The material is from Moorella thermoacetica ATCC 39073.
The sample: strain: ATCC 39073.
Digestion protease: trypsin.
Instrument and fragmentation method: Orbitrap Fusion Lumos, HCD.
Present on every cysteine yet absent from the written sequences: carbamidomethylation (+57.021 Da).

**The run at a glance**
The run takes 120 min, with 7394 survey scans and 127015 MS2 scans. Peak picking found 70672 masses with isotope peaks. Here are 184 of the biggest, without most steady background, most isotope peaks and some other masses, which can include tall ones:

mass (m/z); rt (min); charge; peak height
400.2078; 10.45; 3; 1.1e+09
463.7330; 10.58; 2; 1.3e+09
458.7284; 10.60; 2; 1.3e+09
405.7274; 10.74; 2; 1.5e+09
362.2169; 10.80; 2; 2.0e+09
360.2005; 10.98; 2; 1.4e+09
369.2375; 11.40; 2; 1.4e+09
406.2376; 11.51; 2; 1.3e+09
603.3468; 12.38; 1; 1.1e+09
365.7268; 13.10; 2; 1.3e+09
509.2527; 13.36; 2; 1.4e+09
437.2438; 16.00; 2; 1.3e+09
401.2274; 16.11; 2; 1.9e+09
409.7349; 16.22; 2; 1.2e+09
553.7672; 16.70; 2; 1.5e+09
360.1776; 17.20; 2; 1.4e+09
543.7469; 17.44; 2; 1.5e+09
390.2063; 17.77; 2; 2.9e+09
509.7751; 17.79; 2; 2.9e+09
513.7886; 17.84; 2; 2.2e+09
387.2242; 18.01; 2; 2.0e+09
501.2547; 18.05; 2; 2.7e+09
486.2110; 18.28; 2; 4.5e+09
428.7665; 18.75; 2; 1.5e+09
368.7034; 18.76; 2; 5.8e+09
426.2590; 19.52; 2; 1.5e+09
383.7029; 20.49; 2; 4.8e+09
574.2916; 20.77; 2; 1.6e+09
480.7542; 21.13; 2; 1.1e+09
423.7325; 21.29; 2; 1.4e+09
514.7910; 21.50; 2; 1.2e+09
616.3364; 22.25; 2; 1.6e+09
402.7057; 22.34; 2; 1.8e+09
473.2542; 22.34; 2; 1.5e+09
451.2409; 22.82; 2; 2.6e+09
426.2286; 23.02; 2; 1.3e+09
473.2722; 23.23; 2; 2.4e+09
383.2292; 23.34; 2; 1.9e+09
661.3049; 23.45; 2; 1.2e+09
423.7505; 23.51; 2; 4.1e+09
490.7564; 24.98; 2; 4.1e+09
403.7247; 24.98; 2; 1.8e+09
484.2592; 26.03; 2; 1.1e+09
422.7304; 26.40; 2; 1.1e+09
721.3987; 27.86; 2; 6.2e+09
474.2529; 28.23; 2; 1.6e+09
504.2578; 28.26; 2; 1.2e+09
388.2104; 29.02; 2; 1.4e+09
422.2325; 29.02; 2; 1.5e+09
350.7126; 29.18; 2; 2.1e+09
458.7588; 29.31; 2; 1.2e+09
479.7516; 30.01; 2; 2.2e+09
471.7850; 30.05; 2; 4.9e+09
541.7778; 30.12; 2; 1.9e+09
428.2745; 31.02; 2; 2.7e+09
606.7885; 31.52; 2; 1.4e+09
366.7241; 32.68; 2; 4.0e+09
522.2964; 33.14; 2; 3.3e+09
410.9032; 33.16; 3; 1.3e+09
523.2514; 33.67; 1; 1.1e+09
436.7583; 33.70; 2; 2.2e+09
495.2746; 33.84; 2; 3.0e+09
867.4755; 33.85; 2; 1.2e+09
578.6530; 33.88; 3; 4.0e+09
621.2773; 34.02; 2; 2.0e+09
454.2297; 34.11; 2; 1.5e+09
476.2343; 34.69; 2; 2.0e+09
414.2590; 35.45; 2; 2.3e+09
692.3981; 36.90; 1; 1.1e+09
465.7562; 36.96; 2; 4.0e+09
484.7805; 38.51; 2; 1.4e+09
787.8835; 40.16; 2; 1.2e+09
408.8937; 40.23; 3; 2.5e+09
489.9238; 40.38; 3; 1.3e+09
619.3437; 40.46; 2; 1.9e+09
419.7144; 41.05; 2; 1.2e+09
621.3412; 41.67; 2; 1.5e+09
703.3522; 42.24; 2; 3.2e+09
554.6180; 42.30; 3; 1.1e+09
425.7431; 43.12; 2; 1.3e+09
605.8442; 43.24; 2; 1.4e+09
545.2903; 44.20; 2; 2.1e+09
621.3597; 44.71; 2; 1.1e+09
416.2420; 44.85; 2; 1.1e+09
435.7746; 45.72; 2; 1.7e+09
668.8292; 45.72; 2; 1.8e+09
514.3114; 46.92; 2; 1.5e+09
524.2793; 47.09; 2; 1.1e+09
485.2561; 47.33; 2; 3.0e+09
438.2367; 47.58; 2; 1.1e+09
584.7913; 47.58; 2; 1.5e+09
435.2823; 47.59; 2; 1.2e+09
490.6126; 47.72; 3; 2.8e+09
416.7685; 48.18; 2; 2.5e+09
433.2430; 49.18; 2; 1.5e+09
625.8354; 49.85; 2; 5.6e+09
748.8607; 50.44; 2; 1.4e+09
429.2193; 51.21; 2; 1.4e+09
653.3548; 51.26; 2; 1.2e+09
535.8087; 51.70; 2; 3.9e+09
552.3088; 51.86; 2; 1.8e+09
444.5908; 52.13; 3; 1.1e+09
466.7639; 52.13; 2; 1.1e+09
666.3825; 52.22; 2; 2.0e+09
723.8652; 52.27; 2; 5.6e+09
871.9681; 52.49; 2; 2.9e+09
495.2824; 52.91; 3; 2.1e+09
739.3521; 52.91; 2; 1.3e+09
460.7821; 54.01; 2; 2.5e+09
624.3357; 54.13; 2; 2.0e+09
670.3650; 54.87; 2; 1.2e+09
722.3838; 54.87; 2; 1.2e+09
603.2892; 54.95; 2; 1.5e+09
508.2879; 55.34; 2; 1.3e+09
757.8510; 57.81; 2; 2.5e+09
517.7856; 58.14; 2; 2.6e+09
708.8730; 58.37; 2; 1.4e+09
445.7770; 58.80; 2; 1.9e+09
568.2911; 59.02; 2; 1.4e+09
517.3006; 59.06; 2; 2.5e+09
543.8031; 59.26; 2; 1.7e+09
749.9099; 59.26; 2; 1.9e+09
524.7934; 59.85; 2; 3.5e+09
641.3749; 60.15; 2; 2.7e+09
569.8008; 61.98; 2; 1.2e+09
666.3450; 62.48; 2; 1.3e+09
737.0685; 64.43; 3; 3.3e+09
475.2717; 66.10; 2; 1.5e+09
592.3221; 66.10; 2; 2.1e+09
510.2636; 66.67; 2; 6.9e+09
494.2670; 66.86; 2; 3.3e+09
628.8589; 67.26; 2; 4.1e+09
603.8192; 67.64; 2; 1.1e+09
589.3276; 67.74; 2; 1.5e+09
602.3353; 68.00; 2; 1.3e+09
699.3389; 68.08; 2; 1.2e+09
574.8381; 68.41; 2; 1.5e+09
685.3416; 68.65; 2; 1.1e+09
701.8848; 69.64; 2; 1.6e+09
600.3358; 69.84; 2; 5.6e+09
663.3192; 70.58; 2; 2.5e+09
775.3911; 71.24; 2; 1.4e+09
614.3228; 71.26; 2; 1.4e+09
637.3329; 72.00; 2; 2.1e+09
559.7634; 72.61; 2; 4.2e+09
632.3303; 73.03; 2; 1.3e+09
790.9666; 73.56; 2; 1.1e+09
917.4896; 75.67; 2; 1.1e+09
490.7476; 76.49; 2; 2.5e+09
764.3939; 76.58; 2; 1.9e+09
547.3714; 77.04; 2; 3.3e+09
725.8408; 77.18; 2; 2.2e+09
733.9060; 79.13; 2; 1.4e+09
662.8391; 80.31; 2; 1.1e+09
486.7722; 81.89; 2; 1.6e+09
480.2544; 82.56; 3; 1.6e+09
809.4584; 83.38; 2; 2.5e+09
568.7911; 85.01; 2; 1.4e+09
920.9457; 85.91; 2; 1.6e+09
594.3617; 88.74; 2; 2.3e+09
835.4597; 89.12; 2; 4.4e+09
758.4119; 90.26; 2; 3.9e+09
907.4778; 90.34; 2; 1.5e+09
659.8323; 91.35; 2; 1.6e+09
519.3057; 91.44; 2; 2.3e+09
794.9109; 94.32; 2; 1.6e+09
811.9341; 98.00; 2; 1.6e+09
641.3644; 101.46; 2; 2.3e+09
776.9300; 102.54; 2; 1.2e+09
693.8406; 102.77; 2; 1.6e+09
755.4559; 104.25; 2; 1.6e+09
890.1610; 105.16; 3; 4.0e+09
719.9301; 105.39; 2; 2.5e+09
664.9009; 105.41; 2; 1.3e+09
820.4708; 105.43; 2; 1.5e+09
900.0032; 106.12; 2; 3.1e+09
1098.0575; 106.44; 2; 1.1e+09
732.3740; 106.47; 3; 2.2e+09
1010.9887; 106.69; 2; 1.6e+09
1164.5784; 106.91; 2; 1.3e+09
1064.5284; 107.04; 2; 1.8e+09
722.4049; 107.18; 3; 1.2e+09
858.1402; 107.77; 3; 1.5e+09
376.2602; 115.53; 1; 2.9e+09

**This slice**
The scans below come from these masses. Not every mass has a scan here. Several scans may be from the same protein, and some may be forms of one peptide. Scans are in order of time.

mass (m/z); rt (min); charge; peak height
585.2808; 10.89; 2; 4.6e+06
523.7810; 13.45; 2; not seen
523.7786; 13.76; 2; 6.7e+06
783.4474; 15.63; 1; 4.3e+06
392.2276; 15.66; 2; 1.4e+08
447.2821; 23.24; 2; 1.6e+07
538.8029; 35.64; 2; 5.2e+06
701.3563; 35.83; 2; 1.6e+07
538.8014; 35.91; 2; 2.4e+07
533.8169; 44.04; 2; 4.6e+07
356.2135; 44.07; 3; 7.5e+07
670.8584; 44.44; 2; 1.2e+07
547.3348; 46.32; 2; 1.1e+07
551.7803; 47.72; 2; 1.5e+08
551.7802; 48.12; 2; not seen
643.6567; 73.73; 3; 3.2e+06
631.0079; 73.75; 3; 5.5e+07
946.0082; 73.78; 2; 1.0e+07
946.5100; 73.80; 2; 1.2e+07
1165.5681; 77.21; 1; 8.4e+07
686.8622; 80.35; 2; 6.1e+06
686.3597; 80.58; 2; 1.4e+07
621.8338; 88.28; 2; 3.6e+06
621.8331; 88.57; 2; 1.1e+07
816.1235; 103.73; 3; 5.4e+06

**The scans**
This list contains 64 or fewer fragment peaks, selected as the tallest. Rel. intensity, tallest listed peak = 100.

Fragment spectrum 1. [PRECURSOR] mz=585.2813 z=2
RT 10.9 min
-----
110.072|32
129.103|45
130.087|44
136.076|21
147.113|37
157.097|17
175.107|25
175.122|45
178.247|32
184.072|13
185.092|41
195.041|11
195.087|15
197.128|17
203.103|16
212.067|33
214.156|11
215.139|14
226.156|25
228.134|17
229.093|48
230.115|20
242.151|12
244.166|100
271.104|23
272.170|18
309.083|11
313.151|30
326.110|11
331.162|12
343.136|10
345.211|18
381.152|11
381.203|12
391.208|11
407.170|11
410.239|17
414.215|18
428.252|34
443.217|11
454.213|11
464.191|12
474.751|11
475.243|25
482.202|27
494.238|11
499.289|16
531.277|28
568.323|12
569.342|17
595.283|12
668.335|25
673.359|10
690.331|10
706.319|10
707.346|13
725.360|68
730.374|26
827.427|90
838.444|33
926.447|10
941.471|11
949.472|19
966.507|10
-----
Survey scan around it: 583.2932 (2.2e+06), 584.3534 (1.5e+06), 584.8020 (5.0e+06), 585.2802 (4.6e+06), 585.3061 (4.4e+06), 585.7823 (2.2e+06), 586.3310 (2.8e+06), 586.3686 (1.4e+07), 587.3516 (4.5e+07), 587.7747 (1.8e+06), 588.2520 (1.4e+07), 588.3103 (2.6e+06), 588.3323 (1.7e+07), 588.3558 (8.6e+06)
Peptide: NNNPGSSAPSPK
Match probability: 0.99
Protein: SAF domain-containing protein (Moth_0329, Q2RLM6)
Peak identities: 244.166 [y2], 827.427 [y9], 229.093 [b2], 129.103 [y1-H2O], 130.087 [y1-NH3], 147.113 [y1], 428.252 [y4], 212.067 [b2-NH3], 730.374 [y8], 226.156 [y2-H2O], 414.215 [y9(2+)], 410.239 [y4-H2O], 499.289 [y5], 326.110 [b3-NH3], 941.471 [y10], 343.136 [b3], 673.359 [y7]

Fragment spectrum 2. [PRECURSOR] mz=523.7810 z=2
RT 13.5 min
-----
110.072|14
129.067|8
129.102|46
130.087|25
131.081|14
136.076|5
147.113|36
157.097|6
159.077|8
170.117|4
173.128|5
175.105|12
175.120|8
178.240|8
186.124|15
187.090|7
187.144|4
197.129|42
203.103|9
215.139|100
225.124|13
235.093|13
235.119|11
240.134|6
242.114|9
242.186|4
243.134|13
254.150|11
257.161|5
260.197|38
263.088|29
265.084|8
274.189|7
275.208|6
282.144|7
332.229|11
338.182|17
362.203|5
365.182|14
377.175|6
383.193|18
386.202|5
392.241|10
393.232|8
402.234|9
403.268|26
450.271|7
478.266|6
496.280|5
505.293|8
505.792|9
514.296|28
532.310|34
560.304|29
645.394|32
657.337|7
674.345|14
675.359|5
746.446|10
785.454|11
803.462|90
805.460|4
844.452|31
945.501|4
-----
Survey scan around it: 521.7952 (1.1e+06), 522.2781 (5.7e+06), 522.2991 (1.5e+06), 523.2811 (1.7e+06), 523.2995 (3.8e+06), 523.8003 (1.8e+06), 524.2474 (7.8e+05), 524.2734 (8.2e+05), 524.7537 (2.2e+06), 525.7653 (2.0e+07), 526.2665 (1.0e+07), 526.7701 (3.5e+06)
Peptide: TTGLNPTTNK
Match probability: 0.90
Protein: SAF domain-containing protein (Moth_0329, Q2RLM6)
Peak identities: 129.102 [y1-H2O], 147.113 [y1], 844.452 [y8], 560.304 [y5], 130.087 [y1-NH3], 674.345 [y6], 203.103 [b2], 242.114 [b3-H2O], 362.203 [y3], 945.501 [y9]
Probable co-eluting peptide: EIGTLEAGKK/2 at m/z 523.30, with 243.134 [b2], 275.208 [y2], 332.229 [y3], 403.268 [y4], 532.310 [y5], 645.394 [y6], 746.446 [y7], 803.462 [y8]

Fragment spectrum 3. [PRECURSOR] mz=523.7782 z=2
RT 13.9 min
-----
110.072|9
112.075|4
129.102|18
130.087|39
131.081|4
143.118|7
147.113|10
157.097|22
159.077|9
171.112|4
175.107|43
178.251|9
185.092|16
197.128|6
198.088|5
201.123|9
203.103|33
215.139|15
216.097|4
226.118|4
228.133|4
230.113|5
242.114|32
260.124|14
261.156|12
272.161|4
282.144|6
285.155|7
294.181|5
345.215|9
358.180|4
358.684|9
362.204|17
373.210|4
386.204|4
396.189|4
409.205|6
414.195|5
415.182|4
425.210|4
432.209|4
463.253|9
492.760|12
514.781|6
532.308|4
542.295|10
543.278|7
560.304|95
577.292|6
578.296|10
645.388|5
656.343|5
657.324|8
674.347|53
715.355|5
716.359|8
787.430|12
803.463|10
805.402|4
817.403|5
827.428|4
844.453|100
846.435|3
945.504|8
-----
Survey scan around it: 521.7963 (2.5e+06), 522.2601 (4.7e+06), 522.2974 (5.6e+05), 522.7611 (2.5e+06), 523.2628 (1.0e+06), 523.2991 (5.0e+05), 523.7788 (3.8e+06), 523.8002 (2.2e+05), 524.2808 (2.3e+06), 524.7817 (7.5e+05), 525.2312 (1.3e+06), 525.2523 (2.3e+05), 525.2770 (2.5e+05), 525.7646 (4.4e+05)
The same precursor as scan 2 and at about the same time. Shared peaks include scan 2's b2, y1, y3, y5, y6, y8 and y9.
Peptide: TTGLNPTTNK
Match probability: 0.99
Protein: SAF domain-containing protein (Moth_0329, Q2RLM6)
Peak identities: 844.453 [y8], 560.304 [y5], 674.347 [y6], 175.107 [a2], 130.087 [y1-NH3], 203.103 [b2], 242.114 [b3-H2O], 129.102 [y1-H2O], 362.204 [y3], 185.092 [b2-H2O], 260.124 [b3], 787.430 [y7], 261.156 [y2], 147.113 [y1], 542.295 [y5-H2O], 345.215 [a4], 159.077 [internal-TG], 463.253 [y4], 945.504 [y9], 657.324 [y6-NH3], 143.118 [internal-GL-CO], 543.278 [y5-NH3], 285.155 [internal-GLN], 656.343 [y6-H2O], 198.088 [internal-TN-H2O], 414.195 [internal-NPTT], 171.112 [internal-GL], 827.428 [y8-NH3], 272.161 [internal-TGL], 216.097 [internal-TN], 386.204 [internal-TGLN], 228.133 [internal-LN], 131.081 [internal-TG-CO], 373.210 [b4]

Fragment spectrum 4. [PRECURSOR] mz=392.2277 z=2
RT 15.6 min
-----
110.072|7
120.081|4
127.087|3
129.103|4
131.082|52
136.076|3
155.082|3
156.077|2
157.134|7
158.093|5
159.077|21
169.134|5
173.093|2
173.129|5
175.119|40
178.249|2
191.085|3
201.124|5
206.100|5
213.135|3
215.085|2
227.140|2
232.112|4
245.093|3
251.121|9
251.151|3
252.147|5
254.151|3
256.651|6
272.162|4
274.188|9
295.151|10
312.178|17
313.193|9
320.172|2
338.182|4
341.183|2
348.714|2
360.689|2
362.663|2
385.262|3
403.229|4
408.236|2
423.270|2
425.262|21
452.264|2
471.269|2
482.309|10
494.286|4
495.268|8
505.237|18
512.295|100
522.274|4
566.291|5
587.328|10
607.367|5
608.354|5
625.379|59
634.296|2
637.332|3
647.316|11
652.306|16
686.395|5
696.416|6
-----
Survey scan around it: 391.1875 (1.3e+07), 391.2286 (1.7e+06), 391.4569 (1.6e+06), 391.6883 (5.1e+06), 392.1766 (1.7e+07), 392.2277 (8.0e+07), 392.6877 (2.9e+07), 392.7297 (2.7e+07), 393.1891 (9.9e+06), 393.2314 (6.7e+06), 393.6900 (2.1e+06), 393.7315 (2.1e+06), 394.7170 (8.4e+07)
Peptide: SALSLHR
Match probability: 0.99
Protein: Pantothenate synthetase (panC, Q2RM60)
Peak identities: 512.295 [y4], 625.379 [y5], 131.082 [a2], 175.119 [y1], 159.077 [b2], 425.262 [y3], 312.178 [y2], 295.151 [y2-NH3], 313.193 [y5(2+)], 495.268 [y4-NH3], 110.072 [immonium H], 256.651 [y4(2+)], 696.416 [y6], 158.093 [y1-NH3], 608.354 [y5-NH3], 201.124 [internal-LS], 607.367 [y5-H2O], 173.129 [internal-LS-CO], 272.162 [b3], 494.286 [y4-H2O], 338.182 [internal-SLH], 251.151 [internal-LH], 254.151 [b3-H2O], 341.183 [b4-H2O], 408.236 [y3-NH3], 348.714 [y6(2+)], 320.172 [internal-SLH-H2O]

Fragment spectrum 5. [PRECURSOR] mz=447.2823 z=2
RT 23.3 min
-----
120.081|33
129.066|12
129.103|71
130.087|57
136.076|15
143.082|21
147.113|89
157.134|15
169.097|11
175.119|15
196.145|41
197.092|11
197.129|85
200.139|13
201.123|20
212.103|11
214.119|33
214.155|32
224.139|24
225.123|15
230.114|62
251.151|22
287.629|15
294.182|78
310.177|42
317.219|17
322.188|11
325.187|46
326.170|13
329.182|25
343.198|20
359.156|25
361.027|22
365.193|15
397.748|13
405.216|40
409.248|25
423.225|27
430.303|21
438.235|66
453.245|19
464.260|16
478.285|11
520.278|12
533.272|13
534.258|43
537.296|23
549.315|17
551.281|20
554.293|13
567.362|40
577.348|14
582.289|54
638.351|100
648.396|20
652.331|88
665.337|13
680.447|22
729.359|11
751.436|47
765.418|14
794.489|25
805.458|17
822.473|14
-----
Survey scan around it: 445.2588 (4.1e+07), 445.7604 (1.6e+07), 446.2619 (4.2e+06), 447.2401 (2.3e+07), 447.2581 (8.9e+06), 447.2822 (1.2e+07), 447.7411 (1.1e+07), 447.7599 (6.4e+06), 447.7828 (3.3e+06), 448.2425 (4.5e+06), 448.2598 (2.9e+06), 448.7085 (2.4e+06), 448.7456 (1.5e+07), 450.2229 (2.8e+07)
Peptide: VNIHIAVK
Match probability: 0.99
Protein: SAF domain-containing protein (Moth_0329, Q2RLM6)
Peak identities: 147.113 [y1], 129.103 [y1-H2O], 130.087 [y1-NH3], 310.177 [b3-NH3], 567.362 [y5], 214.119 [b2], 794.489 [y7], 680.447 [y6], 430.303 [y4], 317.219 [y3], 464.260 [b4], 365.193 [internal-NIH], 577.348 [b5], 397.748 [y7(2+)], 322.188 [internal-HIA], 197.092 [b2-NH3]
Probable co-eluting peptide: GAITQFEK/2 at m/z 447.24, with 129.066 [b2], 343.198 [b4], 423.225 [y3], 551.281 [y4], 652.331 [y5], 765.418 [y6]

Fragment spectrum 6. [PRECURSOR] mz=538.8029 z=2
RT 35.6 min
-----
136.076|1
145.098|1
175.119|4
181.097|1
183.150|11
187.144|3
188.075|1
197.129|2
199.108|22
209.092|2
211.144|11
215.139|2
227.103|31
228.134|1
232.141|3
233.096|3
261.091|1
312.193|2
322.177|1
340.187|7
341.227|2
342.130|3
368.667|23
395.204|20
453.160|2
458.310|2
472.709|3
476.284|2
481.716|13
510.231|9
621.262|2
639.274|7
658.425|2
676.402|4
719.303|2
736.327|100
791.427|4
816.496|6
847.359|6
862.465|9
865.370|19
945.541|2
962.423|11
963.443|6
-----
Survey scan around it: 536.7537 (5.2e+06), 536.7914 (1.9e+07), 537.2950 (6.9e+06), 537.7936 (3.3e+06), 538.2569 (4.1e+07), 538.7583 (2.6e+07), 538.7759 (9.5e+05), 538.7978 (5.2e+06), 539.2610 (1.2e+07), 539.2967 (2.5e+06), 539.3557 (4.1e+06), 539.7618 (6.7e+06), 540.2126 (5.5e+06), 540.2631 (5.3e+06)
Peptide: ITADSITTVR
Match probability: 0.90
Protein: SAF domain-containing protein (Moth_0329, Q2RLM6)
Peak identities: 862.465 [y8], 791.427 [y7], 175.119 [y1], 676.402 [y6], 187.144 [a2], 476.284 [y4], 215.139 [b2], 197.129 [b2-H2O]
Probable co-eluting peptide: LPEPEDYGR/2 at m/z 538.26, with 211.144 [b2], 232.141 [y2], 340.187 [b3], 395.204 [y3], 510.231 [y4], 639.274 [y5], 736.327 [y6], 865.370 [y7], 962.423 [y8]

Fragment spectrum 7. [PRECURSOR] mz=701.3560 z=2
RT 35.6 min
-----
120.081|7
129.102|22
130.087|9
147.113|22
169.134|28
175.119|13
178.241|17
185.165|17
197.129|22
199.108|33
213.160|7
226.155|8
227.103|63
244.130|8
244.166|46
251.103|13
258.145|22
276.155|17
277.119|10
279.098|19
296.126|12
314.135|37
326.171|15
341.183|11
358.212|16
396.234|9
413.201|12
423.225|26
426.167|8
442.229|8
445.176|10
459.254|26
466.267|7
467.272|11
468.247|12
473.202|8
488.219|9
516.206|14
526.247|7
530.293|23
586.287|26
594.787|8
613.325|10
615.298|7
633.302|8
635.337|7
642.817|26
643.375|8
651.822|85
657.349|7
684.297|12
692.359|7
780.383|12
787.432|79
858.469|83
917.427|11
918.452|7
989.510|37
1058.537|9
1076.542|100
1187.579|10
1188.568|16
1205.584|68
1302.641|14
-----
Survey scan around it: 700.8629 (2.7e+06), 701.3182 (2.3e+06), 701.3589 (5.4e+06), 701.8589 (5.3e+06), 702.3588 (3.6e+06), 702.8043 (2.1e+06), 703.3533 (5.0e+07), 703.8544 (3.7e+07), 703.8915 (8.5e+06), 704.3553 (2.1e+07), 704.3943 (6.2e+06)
Peptide: VPESMASGLATNPK
Match probability: 0.99
Protein: SAF domain-containing protein (Moth_0329, Q2RLM6)
Peak identities: 1076.542 [y11], 651.822 [y13(2+)], 858.469 [y9], 787.432 [y8], 1205.584 [y12], 227.103 [internal-PE], 244.166 [y2], 314.135 [internal-PES], 989.510 [y10], 199.108 [internal-PE-CO], 169.134 [a2], 459.254 [y4], 642.817 [y13-H2O(2+)], 530.293 [y5], 147.113 [y1], 258.145 [internal-SGL], 129.102 [y1-H2O], 197.129 [b2], 358.212 [y3], 1188.568 [y12-NH3], 326.171 [b3], 1302.641 [y13], 684.297 [b7-H2O], 413.201 [b4], 296.126 [internal-PES-H2O], 341.183 [y3-NH3], 1187.579 [y12-H2O], 445.176 [internal-PESM], 130.087 [y1-NH3], 1058.537 [y11-H2O], 442.229 [y4-NH3], 226.155 [y2-H2O], 594.787 [y12-NH3(2+)], 643.375 [y6]

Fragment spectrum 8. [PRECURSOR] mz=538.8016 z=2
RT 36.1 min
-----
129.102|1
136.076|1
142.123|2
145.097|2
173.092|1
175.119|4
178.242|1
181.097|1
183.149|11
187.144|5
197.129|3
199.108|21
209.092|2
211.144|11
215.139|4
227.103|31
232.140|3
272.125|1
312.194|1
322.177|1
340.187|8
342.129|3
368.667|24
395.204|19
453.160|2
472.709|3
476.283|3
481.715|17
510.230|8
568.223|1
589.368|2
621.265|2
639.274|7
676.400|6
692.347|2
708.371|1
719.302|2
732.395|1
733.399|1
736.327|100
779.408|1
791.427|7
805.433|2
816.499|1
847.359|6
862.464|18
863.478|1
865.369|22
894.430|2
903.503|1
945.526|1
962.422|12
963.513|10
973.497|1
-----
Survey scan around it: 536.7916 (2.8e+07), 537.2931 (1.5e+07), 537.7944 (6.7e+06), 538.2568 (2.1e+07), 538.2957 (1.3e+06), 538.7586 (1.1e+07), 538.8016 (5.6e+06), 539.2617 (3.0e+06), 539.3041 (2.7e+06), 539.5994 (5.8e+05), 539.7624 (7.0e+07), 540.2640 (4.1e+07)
Same precursor as scan 6 and at about the same time. Recurring here: scan 6's b2, y1, y4, y6, y7 and y8.
Peptide: ITADSITTVR
Match probability: 0.99
Protein: SAF domain-containing protein (Moth_0329, Q2RLM6)
Peak identities: 862.464 [y8], 963.513 [y9], 791.427 [y7], 676.400 [y6], 187.144 [a2], 175.119 [y1], 215.139 [b2], 476.283 [y4], 197.129 [b2-H2O], 589.368 [y5]
Probable co-eluting peptide: LPEPEDYGR/2 at m/z 538.26, with 211.144 [b2], 232.140 [y2], 340.187 [b3], 395.204 [y3], 510.230 [y4], 639.274 [y5], 736.327 [y6], 865.369 [y7], 962.422 [y8]

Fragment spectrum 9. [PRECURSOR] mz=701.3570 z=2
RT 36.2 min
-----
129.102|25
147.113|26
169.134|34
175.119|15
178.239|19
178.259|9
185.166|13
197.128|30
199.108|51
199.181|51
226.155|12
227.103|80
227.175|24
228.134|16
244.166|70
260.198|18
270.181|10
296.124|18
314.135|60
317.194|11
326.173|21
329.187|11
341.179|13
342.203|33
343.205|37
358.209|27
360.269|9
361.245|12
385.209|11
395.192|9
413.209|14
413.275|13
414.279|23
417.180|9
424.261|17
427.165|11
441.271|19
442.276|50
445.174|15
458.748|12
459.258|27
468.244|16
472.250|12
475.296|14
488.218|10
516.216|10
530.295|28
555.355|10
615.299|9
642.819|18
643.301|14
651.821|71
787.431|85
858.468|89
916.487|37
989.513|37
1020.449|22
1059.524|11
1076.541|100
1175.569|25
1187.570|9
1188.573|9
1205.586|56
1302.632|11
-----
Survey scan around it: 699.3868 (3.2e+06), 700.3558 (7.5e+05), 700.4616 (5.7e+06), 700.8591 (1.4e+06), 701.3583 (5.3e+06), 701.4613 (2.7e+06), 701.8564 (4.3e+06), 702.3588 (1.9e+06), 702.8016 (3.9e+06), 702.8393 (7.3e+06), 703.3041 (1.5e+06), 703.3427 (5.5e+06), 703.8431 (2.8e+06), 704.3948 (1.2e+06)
Same precursor as scan 7. The peaks in common include scan 7's y5, y8, y9, y10, y11, y12, y13 and y13(2+).
Peptide: VPESMASGLATNPK
Match probability: 0.99
Protein: SAF domain-containing protein (Moth_0329, Q2RLM6)
Peak identities: 1076.541 [y11], 858.468 [y9], 787.431 [y8], 227.103 [internal-PE], 651.821 [y13(2+)], 244.166 [y2], 314.135 [internal-PES], 1205.586 [y12], 199.108 [internal-PE-CO], 989.513 [y10], 169.134 [a2], 197.128 [b2], 530.295 [y5], 459.258 [y4], 358.209 [y3], 147.113 [y1], 129.102 [y1-H2O], 326.173 [b3], 296.124 [internal-PES-H2O], 642.819 [y13-H2O(2+)], 445.174 [internal-PESM], 413.209 [b4], 341.179 [y3-NH3], 226.155 [y2-H2O], 1059.524 [y11-NH3], 1302.632 [y13], 385.209 [y8-H2O(2+)], 516.216 [internal-PESMA], 395.192 [b4-H2O], 1188.573 [y12-NH3], 1187.570 [y12-H2O]

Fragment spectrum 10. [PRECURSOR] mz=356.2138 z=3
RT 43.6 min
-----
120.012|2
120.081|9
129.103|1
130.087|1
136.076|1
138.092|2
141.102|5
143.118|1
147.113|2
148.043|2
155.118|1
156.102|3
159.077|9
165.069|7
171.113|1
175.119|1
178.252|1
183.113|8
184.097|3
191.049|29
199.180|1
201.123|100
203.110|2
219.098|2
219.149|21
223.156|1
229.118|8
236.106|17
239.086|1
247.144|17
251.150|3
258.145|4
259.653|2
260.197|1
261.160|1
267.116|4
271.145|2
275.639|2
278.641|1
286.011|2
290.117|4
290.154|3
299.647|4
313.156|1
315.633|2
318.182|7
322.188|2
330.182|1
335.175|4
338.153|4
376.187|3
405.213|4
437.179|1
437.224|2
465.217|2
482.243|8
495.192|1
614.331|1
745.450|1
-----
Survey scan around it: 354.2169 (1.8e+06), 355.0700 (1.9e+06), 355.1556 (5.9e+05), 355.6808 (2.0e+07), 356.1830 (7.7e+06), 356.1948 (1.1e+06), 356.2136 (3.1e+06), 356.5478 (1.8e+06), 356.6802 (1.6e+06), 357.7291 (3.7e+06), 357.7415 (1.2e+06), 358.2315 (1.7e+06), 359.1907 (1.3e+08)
Peptide: ALHLGSDLIK
Match probability: 0.90
Protein: Pantothenate synthetase (panC, Q2RM60)
Peak identities: 147.113 [y1], 322.188 [b3], 129.103 [y1-H2O], 130.087 [y1-NH3], 260.197 [y2], 745.450 [y7]

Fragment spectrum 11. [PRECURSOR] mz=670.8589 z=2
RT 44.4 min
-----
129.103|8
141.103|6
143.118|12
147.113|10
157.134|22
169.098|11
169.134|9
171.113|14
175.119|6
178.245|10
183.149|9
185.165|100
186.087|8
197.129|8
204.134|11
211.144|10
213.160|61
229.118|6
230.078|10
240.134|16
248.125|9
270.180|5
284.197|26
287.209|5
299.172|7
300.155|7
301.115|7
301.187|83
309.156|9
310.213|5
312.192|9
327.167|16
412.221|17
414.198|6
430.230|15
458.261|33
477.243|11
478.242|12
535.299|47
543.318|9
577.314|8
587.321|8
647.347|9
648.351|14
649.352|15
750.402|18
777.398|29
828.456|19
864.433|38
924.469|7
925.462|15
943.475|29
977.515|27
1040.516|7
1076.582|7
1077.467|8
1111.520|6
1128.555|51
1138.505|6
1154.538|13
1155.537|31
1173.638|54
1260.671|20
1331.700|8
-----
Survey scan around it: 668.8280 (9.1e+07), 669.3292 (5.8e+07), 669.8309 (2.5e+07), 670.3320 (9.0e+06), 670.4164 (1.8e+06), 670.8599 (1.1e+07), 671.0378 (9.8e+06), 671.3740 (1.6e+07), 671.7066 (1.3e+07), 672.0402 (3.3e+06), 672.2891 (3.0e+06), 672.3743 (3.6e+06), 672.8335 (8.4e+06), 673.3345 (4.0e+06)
Peptide: VLGQDGVEIEPGK
Match probability: 0.99
Protein: SAF domain-containing protein (Moth_0329, Q2RLM6)
Peak identities: 185.165 [a2], 301.187 [y3], 213.160 [b2], 1128.555 [y11], 943.475 [y9], 412.221 [y4-H2O], 430.230 [y4], 925.462 [y9-H2O], 204.134 [y2], 147.113 [y1], 543.318 [y5], 129.103 [y1-H2O], 299.172 [internal-LGQ], 301.115 [internal-GQD], 1111.520 [y11-NH3], 414.198 [internal-LGQD], 270.180 [b3]
Probable co-eluting peptide: IVAVEPAASPVLSGGQPGPHK/3 at m/z 671.04, with 284.197 [b3], 535.299 [y5], 777.398 [y8], 864.433 [y9], 977.515 [y10], 1076.582 [y11], 1173.638 [y12], 1260.671 [y13], 1331.700 [y14]

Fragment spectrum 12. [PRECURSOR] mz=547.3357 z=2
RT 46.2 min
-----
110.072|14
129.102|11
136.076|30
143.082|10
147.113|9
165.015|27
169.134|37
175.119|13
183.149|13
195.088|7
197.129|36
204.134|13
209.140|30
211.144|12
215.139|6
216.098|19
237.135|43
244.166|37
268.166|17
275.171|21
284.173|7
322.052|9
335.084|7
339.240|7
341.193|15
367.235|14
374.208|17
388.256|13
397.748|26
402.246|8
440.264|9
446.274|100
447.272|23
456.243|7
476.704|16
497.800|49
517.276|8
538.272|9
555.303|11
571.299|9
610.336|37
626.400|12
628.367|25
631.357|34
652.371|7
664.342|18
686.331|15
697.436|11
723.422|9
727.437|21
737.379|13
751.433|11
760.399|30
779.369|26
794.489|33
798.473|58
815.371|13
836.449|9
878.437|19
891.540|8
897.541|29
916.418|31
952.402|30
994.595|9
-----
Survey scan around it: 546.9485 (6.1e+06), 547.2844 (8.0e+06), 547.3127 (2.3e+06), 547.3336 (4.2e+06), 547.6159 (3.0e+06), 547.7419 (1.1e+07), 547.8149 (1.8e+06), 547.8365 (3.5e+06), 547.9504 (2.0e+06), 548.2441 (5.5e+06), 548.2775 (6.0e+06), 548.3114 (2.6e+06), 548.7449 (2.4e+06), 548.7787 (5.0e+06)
Peptide: VPVAVGVEVPK
Match probability: 0.99
Protein: SAF domain-containing protein (Moth_0329, Q2RLM6)
Peak identities: 798.473 [y8], 497.800 [y10(2+)], 244.166 [y2], 169.134 [a2], 197.129 [b2], 897.541 [y9], 628.367 [y6], 727.437 [y7], 268.166 [internal-PVA], 367.235 [b4], 129.102 [y1-H2O], 751.433 [b8], 440.264 [y9-H2O(2+)], 994.595 [y10], 147.113 [y1], 339.240 [a4]
Probable co-eluting peptide: HVPIYITEDMVGHK/3 at m/z 546.95, with 237.135 [b2], 284.173 [y2], 341.193 [y3], 447.272 [b4], 571.299 [y5], 610.336 [b5], 686.331 [y6], 723.422 [b6], 815.371 [y7], 916.418 [y8]

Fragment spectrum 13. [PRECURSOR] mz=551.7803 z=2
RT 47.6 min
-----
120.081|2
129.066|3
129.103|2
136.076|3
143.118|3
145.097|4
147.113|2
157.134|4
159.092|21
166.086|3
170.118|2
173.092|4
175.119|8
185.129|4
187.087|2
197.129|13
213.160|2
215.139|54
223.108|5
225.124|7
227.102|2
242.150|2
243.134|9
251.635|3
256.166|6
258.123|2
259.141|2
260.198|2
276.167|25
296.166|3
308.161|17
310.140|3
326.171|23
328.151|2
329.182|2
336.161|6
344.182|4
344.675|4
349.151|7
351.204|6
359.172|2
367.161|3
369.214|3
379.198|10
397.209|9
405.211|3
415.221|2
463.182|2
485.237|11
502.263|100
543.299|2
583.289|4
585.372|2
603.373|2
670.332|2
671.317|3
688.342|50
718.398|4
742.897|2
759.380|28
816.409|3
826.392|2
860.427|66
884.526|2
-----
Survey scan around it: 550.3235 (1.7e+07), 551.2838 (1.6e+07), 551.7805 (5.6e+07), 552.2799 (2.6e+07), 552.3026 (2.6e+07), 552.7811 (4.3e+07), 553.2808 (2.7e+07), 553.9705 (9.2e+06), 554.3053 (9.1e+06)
Peptide: EITAWPETR
Match probability: 0.99
Protein: Pantothenate synthetase (panC, Q2RM60)
Peak identities: 502.263 [y4], 860.427 [y7], 215.139 [a2], 688.342 [y5], 759.380 [y6], 276.167 [y2], 326.171 [b3-H2O], 159.092 [immonium W], 485.237 [y4-NH3], 397.209 [b4-H2O], 243.134 [b2], 175.119 [y1], 225.124 [b2-H2O], 336.161 [y5-NH3(2+)], 344.182 [b3], 583.289 [b5-H2O], 173.092 [internal-TA], 344.675 [y5(2+)], 145.097 [internal-TA-CO], 671.317 [y5-NH3], 251.635 [y4(2+)], 405.211 [y3], 310.140 [internal-PET-H2O], 359.172 [internal-TAW], 259.141 [y2-NH3], 258.123 [internal-AW], 227.102 [internal-PE], 415.221 [b4], 328.151 [internal-PET], 670.332 [y5-H2O]

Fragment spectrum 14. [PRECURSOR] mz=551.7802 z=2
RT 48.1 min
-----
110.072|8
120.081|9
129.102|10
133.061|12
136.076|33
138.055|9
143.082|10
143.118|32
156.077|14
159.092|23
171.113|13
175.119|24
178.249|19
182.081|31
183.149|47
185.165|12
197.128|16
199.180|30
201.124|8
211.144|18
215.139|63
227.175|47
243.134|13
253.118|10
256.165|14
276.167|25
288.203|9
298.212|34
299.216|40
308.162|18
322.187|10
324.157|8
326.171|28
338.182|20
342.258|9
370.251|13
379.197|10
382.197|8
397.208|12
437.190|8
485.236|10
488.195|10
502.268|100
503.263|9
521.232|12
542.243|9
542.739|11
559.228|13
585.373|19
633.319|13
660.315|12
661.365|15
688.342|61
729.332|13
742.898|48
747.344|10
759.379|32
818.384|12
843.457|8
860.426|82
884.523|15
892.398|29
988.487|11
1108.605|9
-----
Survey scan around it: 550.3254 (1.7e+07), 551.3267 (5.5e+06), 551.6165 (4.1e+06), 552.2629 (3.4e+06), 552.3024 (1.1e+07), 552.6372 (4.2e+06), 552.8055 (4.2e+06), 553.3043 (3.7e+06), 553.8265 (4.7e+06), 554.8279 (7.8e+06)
The same precursor as scan 13 and at about the same time. Recurring here: that scan's b2, y1, y2, y5, y6 and y7.
Peptide: EITAWPETR
Match probability: 0.99
Protein: Pantothenate synthetase (panC, Q2RM60)
Peak identities: 860.426 [y7], 215.139 [a2], 688.342 [y5], 759.379 [y6], 326.171 [b3-H2O], 276.167 [y2], 175.119 [y1], 159.092 [immonium W], 243.134 [b2], 397.208 [b4-H2O], 485.236 [y4-NH3]

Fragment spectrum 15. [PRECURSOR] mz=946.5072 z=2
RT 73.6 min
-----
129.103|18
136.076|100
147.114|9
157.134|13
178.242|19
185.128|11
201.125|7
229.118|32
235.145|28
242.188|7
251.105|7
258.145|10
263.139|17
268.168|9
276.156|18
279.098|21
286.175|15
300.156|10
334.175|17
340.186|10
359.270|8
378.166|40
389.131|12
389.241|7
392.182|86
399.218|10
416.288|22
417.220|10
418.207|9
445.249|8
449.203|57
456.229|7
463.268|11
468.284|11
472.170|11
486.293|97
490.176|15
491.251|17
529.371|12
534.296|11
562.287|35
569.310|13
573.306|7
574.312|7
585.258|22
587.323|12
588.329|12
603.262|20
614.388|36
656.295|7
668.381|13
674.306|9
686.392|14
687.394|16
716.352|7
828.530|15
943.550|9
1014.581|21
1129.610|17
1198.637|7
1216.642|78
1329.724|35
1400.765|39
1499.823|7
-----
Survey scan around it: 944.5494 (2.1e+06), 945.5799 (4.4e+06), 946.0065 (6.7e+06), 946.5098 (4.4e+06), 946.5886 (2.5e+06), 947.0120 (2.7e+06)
Peptide: IDYVAISDADTLKPLEK as its M+1 isotope
Match probability: 0.99
Protein: Pantothenate synthetase (panC, Q2RM60)
Peak identities: 136.076 [immonium Y], 486.293 [y4], 392.182 [b3], 1216.642 [y11], 449.203 [internal-DYVA], 378.166 [internal-DYV], 1400.765 [y13], 614.388 [y5], 562.287 [b5], 1329.724 [y12], 229.118 [b2], 235.145 [internal-YV-CO], 279.098 [internal-DY], 1014.581 [y9], 129.103 [y1-H2O], 276.156 [y2], 1129.610 [y10], 491.251 [b4], 334.175 [internal-YVA], 263.139 [internal-YV], 157.134 [internal-AI-CO], 389.131 [internal-SDAD], 468.284 [y4-H2O], 185.128 [internal-AI], 534.296 [a5], 463.268 [y8-H2O(2+)], 340.186 [internal-PLE], 258.145 [y2-H2O], 147.114 [y1], 943.550 [y8], 1499.823 [y14], 242.188 [internal-LK], 389.241 [y3], 251.105 [internal-DY-CO], 201.125 [a2], 1198.637 [y11-H2O]

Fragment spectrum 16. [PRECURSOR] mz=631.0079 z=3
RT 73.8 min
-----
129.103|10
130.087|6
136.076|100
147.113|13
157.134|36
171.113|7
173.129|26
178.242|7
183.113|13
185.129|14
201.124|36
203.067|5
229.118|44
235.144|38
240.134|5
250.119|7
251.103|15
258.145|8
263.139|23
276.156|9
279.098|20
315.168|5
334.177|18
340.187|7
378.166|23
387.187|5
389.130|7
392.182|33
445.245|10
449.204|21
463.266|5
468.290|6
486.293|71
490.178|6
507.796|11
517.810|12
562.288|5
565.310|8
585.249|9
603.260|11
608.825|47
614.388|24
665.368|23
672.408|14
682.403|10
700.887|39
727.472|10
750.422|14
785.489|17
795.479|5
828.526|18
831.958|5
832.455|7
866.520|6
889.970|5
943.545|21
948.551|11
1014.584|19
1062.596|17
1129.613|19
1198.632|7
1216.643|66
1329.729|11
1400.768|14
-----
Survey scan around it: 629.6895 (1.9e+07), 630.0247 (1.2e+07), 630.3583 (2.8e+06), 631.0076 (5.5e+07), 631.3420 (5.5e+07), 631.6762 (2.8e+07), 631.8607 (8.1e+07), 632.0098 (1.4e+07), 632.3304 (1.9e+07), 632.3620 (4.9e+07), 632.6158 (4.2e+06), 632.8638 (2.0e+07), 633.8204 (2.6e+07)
Peptide: IDYVAISDADTLKPLEK
Match probability: 0.99
Protein: Pantothenate synthetase (panC, Q2RM60)
Peak identities: 136.076 [immonium Y], 486.293 [y4], 1216.643 [y11], 608.825 [y11(2+)], 229.118 [b2], 700.887 [y13(2+)], 235.144 [internal-YV-CO], 157.134 [internal-AI-CO], 201.124 [a2], 392.182 [b3], 614.388 [y5], 665.368 [y12(2+)], 263.139 [internal-YV], 378.166 [internal-DYV], 943.545 [y8], 449.204 [internal-DYVA], 279.098 [internal-DY], 1129.613 [y10], 1014.584 [y9], 828.526 [y7], 334.177 [internal-YVA], 251.103 [internal-DY-CO], 750.422 [y14(2+)], 1400.768 [y13], 185.129 [internal-AI], 147.113 [y1], 1329.729 [y12], 507.796 [y9(2+)], 727.472 [y6], 129.103 [y1-H2O], 276.156 [y2], 565.310 [y10(2+)], 258.145 [y2-H2O], 171.113 [internal-VA], 389.130 [internal-SDAD], 340.187 [internal-PLE], 832.455 [y15(2+) iso1], 1198.632 [y11-H2O], 130.087 [y1-NH3], 387.187 [internal-AISD], 562.288 [b5], 203.067 [internal-SD], 831.958 [y15(2+)]

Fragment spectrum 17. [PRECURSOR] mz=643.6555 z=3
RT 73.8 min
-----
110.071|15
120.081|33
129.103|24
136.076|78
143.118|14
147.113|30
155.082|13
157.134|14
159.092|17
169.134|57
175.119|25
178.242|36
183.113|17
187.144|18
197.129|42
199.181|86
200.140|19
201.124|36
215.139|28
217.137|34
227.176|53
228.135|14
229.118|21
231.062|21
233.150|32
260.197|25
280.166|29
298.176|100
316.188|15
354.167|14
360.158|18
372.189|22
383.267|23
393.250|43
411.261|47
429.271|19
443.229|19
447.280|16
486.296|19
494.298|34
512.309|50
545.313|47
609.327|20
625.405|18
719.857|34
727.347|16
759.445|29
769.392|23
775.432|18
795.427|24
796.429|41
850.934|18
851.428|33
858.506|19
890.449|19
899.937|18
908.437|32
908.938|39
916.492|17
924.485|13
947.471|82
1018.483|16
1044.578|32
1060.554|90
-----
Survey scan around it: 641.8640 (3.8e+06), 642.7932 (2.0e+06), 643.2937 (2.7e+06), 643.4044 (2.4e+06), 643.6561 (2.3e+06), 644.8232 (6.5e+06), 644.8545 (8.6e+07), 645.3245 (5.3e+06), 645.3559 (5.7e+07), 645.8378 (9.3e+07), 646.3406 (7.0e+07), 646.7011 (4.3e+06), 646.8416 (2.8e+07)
Peptide: IDYVAISDADTLKPLEK with a calcium ion in place of two protons (+37.947 Da); the site is not settled
Match probability: 0.40
Also possible: something else, probability 0.60
Protein: Pantothenate synthetase (panC, Q2RM60), if the peptide is right
Peak identities: 136.076 [immonium Y], 908.938 [y16(2+) iso1], 201.124 [a2], 719.857 [y13(2+)], 908.437 [y16(2+)], 147.113 [y1], 129.103 [y1-H2O], 769.392 [y14(2+)], 229.118 [b2], 486.296 [y4]

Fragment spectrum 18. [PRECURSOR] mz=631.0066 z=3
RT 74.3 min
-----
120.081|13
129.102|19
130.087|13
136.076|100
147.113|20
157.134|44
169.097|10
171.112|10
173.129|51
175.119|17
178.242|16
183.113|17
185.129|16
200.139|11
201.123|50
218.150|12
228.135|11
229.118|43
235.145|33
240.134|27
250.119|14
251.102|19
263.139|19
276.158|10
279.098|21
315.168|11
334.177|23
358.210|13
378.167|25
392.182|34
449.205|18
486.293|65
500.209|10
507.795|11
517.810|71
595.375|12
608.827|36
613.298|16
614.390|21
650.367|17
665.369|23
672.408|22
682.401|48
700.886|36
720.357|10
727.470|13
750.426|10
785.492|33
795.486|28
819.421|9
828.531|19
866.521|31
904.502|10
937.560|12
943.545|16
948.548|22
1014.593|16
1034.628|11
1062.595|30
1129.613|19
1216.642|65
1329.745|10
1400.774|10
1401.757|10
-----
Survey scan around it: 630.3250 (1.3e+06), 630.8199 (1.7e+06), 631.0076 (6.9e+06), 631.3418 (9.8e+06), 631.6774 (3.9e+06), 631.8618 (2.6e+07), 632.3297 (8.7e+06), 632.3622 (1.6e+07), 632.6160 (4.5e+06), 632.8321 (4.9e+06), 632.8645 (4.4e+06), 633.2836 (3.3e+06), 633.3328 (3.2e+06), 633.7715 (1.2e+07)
The same precursor as scan 16. Shared peaks include scan 16's y10, y11, y11(2+), y12, y12(2+), y13, y13(2+) and y14(2+).
Peptide: IDYVAISDADTLKPLEK
Match probability: 0.99
Protein: Pantothenate synthetase (panC, Q2RM60)
Peak identities: 136.076 [immonium Y], 1216.642 [y11], 486.293 [y4], 201.123 [a2], 157.134 [internal-AI-CO], 229.118 [b2], 700.886 [y13(2+)], 608.827 [y11(2+)], 392.182 [b3], 235.145 [internal-YV-CO], 378.167 [internal-DYV], 665.369 [y12(2+)], 334.177 [internal-YVA], 279.098 [internal-DY], 614.390 [y5], 147.113 [y1], 263.139 [internal-YV], 251.102 [internal-DY-CO], 129.102 [y1-H2O], 828.531 [y7], 1129.613 [y10], 449.205 [internal-DYVA], 943.545 [y8], 1014.593 [y9], 185.129 [internal-AI], 727.470 [y6], 130.087 [y1-NH3], 507.795 [y9(2+)], 1400.774 [y13], 171.112 [internal-VA], 750.426 [y14(2+)], 276.158 [y2], 1329.745 [y12]

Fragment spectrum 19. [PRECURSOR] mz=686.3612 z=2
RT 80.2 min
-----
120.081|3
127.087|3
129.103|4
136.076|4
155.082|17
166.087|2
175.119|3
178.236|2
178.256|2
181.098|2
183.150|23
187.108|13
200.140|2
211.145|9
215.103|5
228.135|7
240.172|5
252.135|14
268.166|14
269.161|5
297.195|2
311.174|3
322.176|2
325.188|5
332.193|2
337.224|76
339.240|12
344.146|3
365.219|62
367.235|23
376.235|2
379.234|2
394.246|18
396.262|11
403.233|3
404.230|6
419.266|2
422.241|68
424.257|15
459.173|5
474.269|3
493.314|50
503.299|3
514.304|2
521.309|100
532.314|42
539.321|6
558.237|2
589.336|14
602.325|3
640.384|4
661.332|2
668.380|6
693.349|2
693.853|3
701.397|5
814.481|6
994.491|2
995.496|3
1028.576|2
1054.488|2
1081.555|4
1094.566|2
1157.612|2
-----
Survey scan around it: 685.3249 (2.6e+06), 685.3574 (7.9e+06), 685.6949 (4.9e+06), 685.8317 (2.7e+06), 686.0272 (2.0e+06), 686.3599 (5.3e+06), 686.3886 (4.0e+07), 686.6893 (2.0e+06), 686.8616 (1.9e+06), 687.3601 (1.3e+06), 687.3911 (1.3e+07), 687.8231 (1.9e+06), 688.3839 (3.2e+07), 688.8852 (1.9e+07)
Peptide: DVEDVLVQAAANK
Match probability: 0.90
Protein: SAF domain-containing protein (Moth_0329, Q2RLM6)
Peak identities: 187.108 [a2], 814.481 [y8], 459.173 [b4], 701.397 [y7], 215.103 [b2], 129.103 [y1-H2O], 602.325 [y6], 474.269 [y5], 344.146 [b3], 403.233 [y4], 1028.576 [y10], 332.193 [y3], 558.237 [b5], 1157.612 [y11]

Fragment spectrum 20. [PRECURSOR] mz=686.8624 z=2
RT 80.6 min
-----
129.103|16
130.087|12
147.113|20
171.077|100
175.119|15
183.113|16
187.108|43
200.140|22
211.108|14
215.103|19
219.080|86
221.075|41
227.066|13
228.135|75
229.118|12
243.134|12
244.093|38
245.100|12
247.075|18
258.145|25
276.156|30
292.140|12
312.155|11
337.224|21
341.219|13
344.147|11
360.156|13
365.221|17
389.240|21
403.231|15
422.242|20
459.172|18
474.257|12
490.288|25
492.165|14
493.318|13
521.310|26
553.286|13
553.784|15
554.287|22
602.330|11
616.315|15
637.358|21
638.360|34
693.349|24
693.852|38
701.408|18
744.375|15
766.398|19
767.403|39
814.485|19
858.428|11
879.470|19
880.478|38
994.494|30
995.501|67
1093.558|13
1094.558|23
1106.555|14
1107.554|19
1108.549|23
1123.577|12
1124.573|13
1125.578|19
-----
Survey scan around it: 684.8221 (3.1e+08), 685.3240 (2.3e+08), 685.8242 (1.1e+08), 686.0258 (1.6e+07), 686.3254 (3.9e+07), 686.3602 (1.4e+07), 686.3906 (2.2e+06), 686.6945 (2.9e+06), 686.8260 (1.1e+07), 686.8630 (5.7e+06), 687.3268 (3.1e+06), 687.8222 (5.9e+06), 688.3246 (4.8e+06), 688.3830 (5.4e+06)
Peptide: DVEDVLVQAAANK as its M+1 isotope
Match probability: 0.90
Protein: SAF domain-containing protein (Moth_0329, Q2RLM6)
Peak identities: 187.108 [a2], 1094.558 [b11-H2O iso1], 147.113 [y1], 215.103 [b2], 814.485 [y8], 459.172 [b4], 129.103 [y1-H2O], 403.231 [y4], 1093.558 [b11-H2O], 130.087 [y1-NH3], 344.147 [b3], 602.330 [y6]

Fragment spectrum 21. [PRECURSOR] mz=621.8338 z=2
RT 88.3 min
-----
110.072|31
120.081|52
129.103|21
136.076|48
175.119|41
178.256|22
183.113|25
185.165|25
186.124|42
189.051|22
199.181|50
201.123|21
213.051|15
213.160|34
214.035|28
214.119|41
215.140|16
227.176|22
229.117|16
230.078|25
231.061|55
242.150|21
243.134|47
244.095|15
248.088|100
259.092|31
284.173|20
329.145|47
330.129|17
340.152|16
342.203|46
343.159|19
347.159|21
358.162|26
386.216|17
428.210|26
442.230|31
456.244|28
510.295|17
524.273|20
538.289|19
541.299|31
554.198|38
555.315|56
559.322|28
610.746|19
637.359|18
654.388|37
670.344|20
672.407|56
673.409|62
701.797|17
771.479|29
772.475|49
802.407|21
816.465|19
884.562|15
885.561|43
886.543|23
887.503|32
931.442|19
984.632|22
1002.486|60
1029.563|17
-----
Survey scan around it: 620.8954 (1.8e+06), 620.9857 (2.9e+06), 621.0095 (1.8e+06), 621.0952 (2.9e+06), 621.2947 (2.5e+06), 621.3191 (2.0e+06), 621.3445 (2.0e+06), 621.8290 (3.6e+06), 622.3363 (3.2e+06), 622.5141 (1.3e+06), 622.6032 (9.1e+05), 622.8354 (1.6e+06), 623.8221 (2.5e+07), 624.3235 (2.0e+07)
Peptide: LIDNVVLEVND
Match probability: 0.99
Protein: Pantothenate synthetase (panC, Q2RM60)
Peak identities: 248.088 [y2], 555.315 [b5], 231.061 [y2-NH3], 199.181 [a2], 329.145 [y3-H2O], 342.203 [b3], 654.388 [b6], 442.230 [internal-IDNV], 456.244 [b4], 230.078 [y2-H2O], 227.176 [b2], 347.159 [y3], 670.344 [y6-H2O], 538.289 [b5-NH3], 343.159 [internal-IDN], 637.359 [b6-NH3], 330.129 [y3-NH3]
Probable co-eluting peptide: EEVLVIAEALR/2 at m/z 621.36, with 175.119 [y1], 259.092 [b2], 358.162 [b3], 559.322 [y5], 672.407 [y6], 771.479 [y7], 884.562 [y8]

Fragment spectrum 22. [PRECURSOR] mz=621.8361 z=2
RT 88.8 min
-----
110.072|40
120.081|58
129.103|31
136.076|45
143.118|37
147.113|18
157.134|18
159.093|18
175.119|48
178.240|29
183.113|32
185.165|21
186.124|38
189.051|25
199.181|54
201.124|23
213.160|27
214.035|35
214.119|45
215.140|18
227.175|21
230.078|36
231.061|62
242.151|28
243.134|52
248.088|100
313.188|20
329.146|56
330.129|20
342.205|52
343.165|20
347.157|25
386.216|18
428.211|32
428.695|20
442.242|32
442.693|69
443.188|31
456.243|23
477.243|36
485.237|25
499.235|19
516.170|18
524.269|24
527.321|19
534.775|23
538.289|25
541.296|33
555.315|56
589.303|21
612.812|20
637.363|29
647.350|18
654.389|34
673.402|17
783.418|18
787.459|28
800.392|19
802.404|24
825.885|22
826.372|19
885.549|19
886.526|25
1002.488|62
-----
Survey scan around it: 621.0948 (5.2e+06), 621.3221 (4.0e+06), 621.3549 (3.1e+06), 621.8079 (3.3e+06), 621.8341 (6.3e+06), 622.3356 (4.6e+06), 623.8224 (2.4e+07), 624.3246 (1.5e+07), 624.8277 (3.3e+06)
Same precursor as scan 21. Recurring here: scan 21's b2, b3, b4, b5, b6, y2 and y3.
Peptide: LIDNVVLEVND
Match probability: 0.99
Protein: Pantothenate synthetase (panC, Q2RM60)
Peak identities: 248.088 [y2], 231.061 [y2-NH3], 329.146 [y3-H2O], 555.315 [b5], 199.181 [a2], 342.205 [b3], 230.078 [y2-H2O], 654.389 [b6], 637.363 [b6-NH3], 347.157 [y3], 538.289 [b5-NH3], 456.243 [b4], 227.175 [b2], 330.129 [y3-NH3], 313.188 [internal-NVV], 343.165 [internal-IDN], 527.321 [a5]

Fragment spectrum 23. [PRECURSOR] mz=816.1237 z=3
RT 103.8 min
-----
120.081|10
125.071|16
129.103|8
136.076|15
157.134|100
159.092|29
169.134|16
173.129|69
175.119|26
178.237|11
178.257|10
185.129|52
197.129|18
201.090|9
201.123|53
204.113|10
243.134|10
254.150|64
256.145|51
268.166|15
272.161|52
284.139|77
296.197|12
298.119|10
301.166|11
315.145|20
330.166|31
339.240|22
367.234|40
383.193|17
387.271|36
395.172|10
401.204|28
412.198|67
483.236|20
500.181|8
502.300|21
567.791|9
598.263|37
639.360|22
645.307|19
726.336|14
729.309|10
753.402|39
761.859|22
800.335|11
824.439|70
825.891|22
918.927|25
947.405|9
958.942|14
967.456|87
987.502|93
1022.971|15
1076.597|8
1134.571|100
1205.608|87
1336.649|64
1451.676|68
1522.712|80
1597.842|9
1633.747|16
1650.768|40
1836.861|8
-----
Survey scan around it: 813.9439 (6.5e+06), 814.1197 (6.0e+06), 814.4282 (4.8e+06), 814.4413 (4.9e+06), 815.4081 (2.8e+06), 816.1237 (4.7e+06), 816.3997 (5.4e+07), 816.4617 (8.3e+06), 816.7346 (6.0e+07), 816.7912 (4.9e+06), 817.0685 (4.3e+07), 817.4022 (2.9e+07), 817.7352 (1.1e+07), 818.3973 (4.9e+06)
Peptide: VPVAVGVEVPKDVEDVLVQAAANK
Match probability: 0.60
Also possible: something else, probability 0.40
Protein: SAF domain-containing protein (Moth_0329, Q2RLM6), if the peptide is right
Peak identities: 367.234 [b4], 339.240 [a4], 197.129 [b2], 169.134 [a2], 296.197 [b3], 129.103 [y1-H2O]
Probable co-eluting peptide: AISLEPWQADMAFYANHDLVR/3 at m/z 816.40, with 175.119 [y1], 185.129 [b2], 272.161 [b3], 387.271 [y3], 502.300 [y4], 639.360 [y5], 753.402 [y6], 824.439 [y7], 987.502 [y8], 1134.571 [y9], 1205.608 [y10], 1336.649 [y11], 1451.676 [y12], 1522.712 [y13], 1650.768 [y14], 1836.861 [y15]

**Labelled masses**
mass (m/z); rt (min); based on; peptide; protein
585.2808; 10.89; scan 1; NNNPGSSAPSPK; SAF domain-containing protein (Q2RLM6)
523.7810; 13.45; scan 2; TTGLNPTTNK; SAF domain-containing protein (Q2RLM6)
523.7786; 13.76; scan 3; TTGLNPTTNK; SAF domain-containing protein (Q2RLM6)
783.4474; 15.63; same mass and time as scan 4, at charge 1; SALSLHR; panC
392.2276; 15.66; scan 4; SALSLHR; panC
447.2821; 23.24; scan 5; VNIHIAVK; SAF domain-containing protein (Q2RLM6)
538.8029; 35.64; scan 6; ITADSITTVR; SAF domain-containing protein (Q2RLM6)
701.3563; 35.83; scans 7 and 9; VPESMASGLATNPK; SAF domain-containing protein (Q2RLM6)
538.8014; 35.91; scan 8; ITADSITTVR; SAF domain-containing protein (Q2RLM6)
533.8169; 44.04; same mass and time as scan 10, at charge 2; ALHLGSDLIK; panC
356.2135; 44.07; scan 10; ALHLGSDLIK; panC
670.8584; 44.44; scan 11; VLGQDGVEIEPGK; SAF domain-containing protein (Q2RLM6)
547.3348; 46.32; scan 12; VPVAVGVEVPK; SAF domain-containing protein (Q2RLM6)
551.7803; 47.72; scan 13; EITAWPETR; panC
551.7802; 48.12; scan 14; EITAWPETR; panC
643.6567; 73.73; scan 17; IDYVAISDADTLKPLEK + a calcium ion in place of two protons (+37.947 Da) (site open) (only a guess); panC, if the peptide is right
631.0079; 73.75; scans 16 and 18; IDYVAISDADTLKPLEK; panC
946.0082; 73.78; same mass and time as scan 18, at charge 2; IDYVAISDADTLKPLEK; panC
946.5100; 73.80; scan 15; IDYVAISDADTLKPLEK as its M+1 isotope; panC
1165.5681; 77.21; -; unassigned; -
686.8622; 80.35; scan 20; DVEDVLVQAAANK as its M+1 isotope; SAF domain-containing protein (Q2RLM6)
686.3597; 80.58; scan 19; DVEDVLVQAAANK; SAF domain-containing protein (Q2RLM6)
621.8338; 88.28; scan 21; LIDNVVLEVND; panC
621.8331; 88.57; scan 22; LIDNVVLEVND; panC
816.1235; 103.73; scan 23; VPVAVGVEVPKDVEDVLVQAAANK (uncertain); SAF domain-containing protein (Q2RLM6), if the peptide is right

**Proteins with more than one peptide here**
- Scans 1, 2, 3, 5, 6, 7, 8, 9, 11, 12, 19 and 20: 8 peptides of SAF domain-containing protein (Moth_0329, Q2RLM6). These scans cover residues 51-74, 126-145 and 155-201 of its 212 residues. Scan 23 may belong here too.
- Scans 4, 10, 13, 14, 15, 16, 18, 21 and 22: 5 peptides of Pantothenate synthetase (panC, Q2RM60). These scans cover residues 198-214, 230-255 and 273-283 of its 283 residues. Scan 17 may belong here too.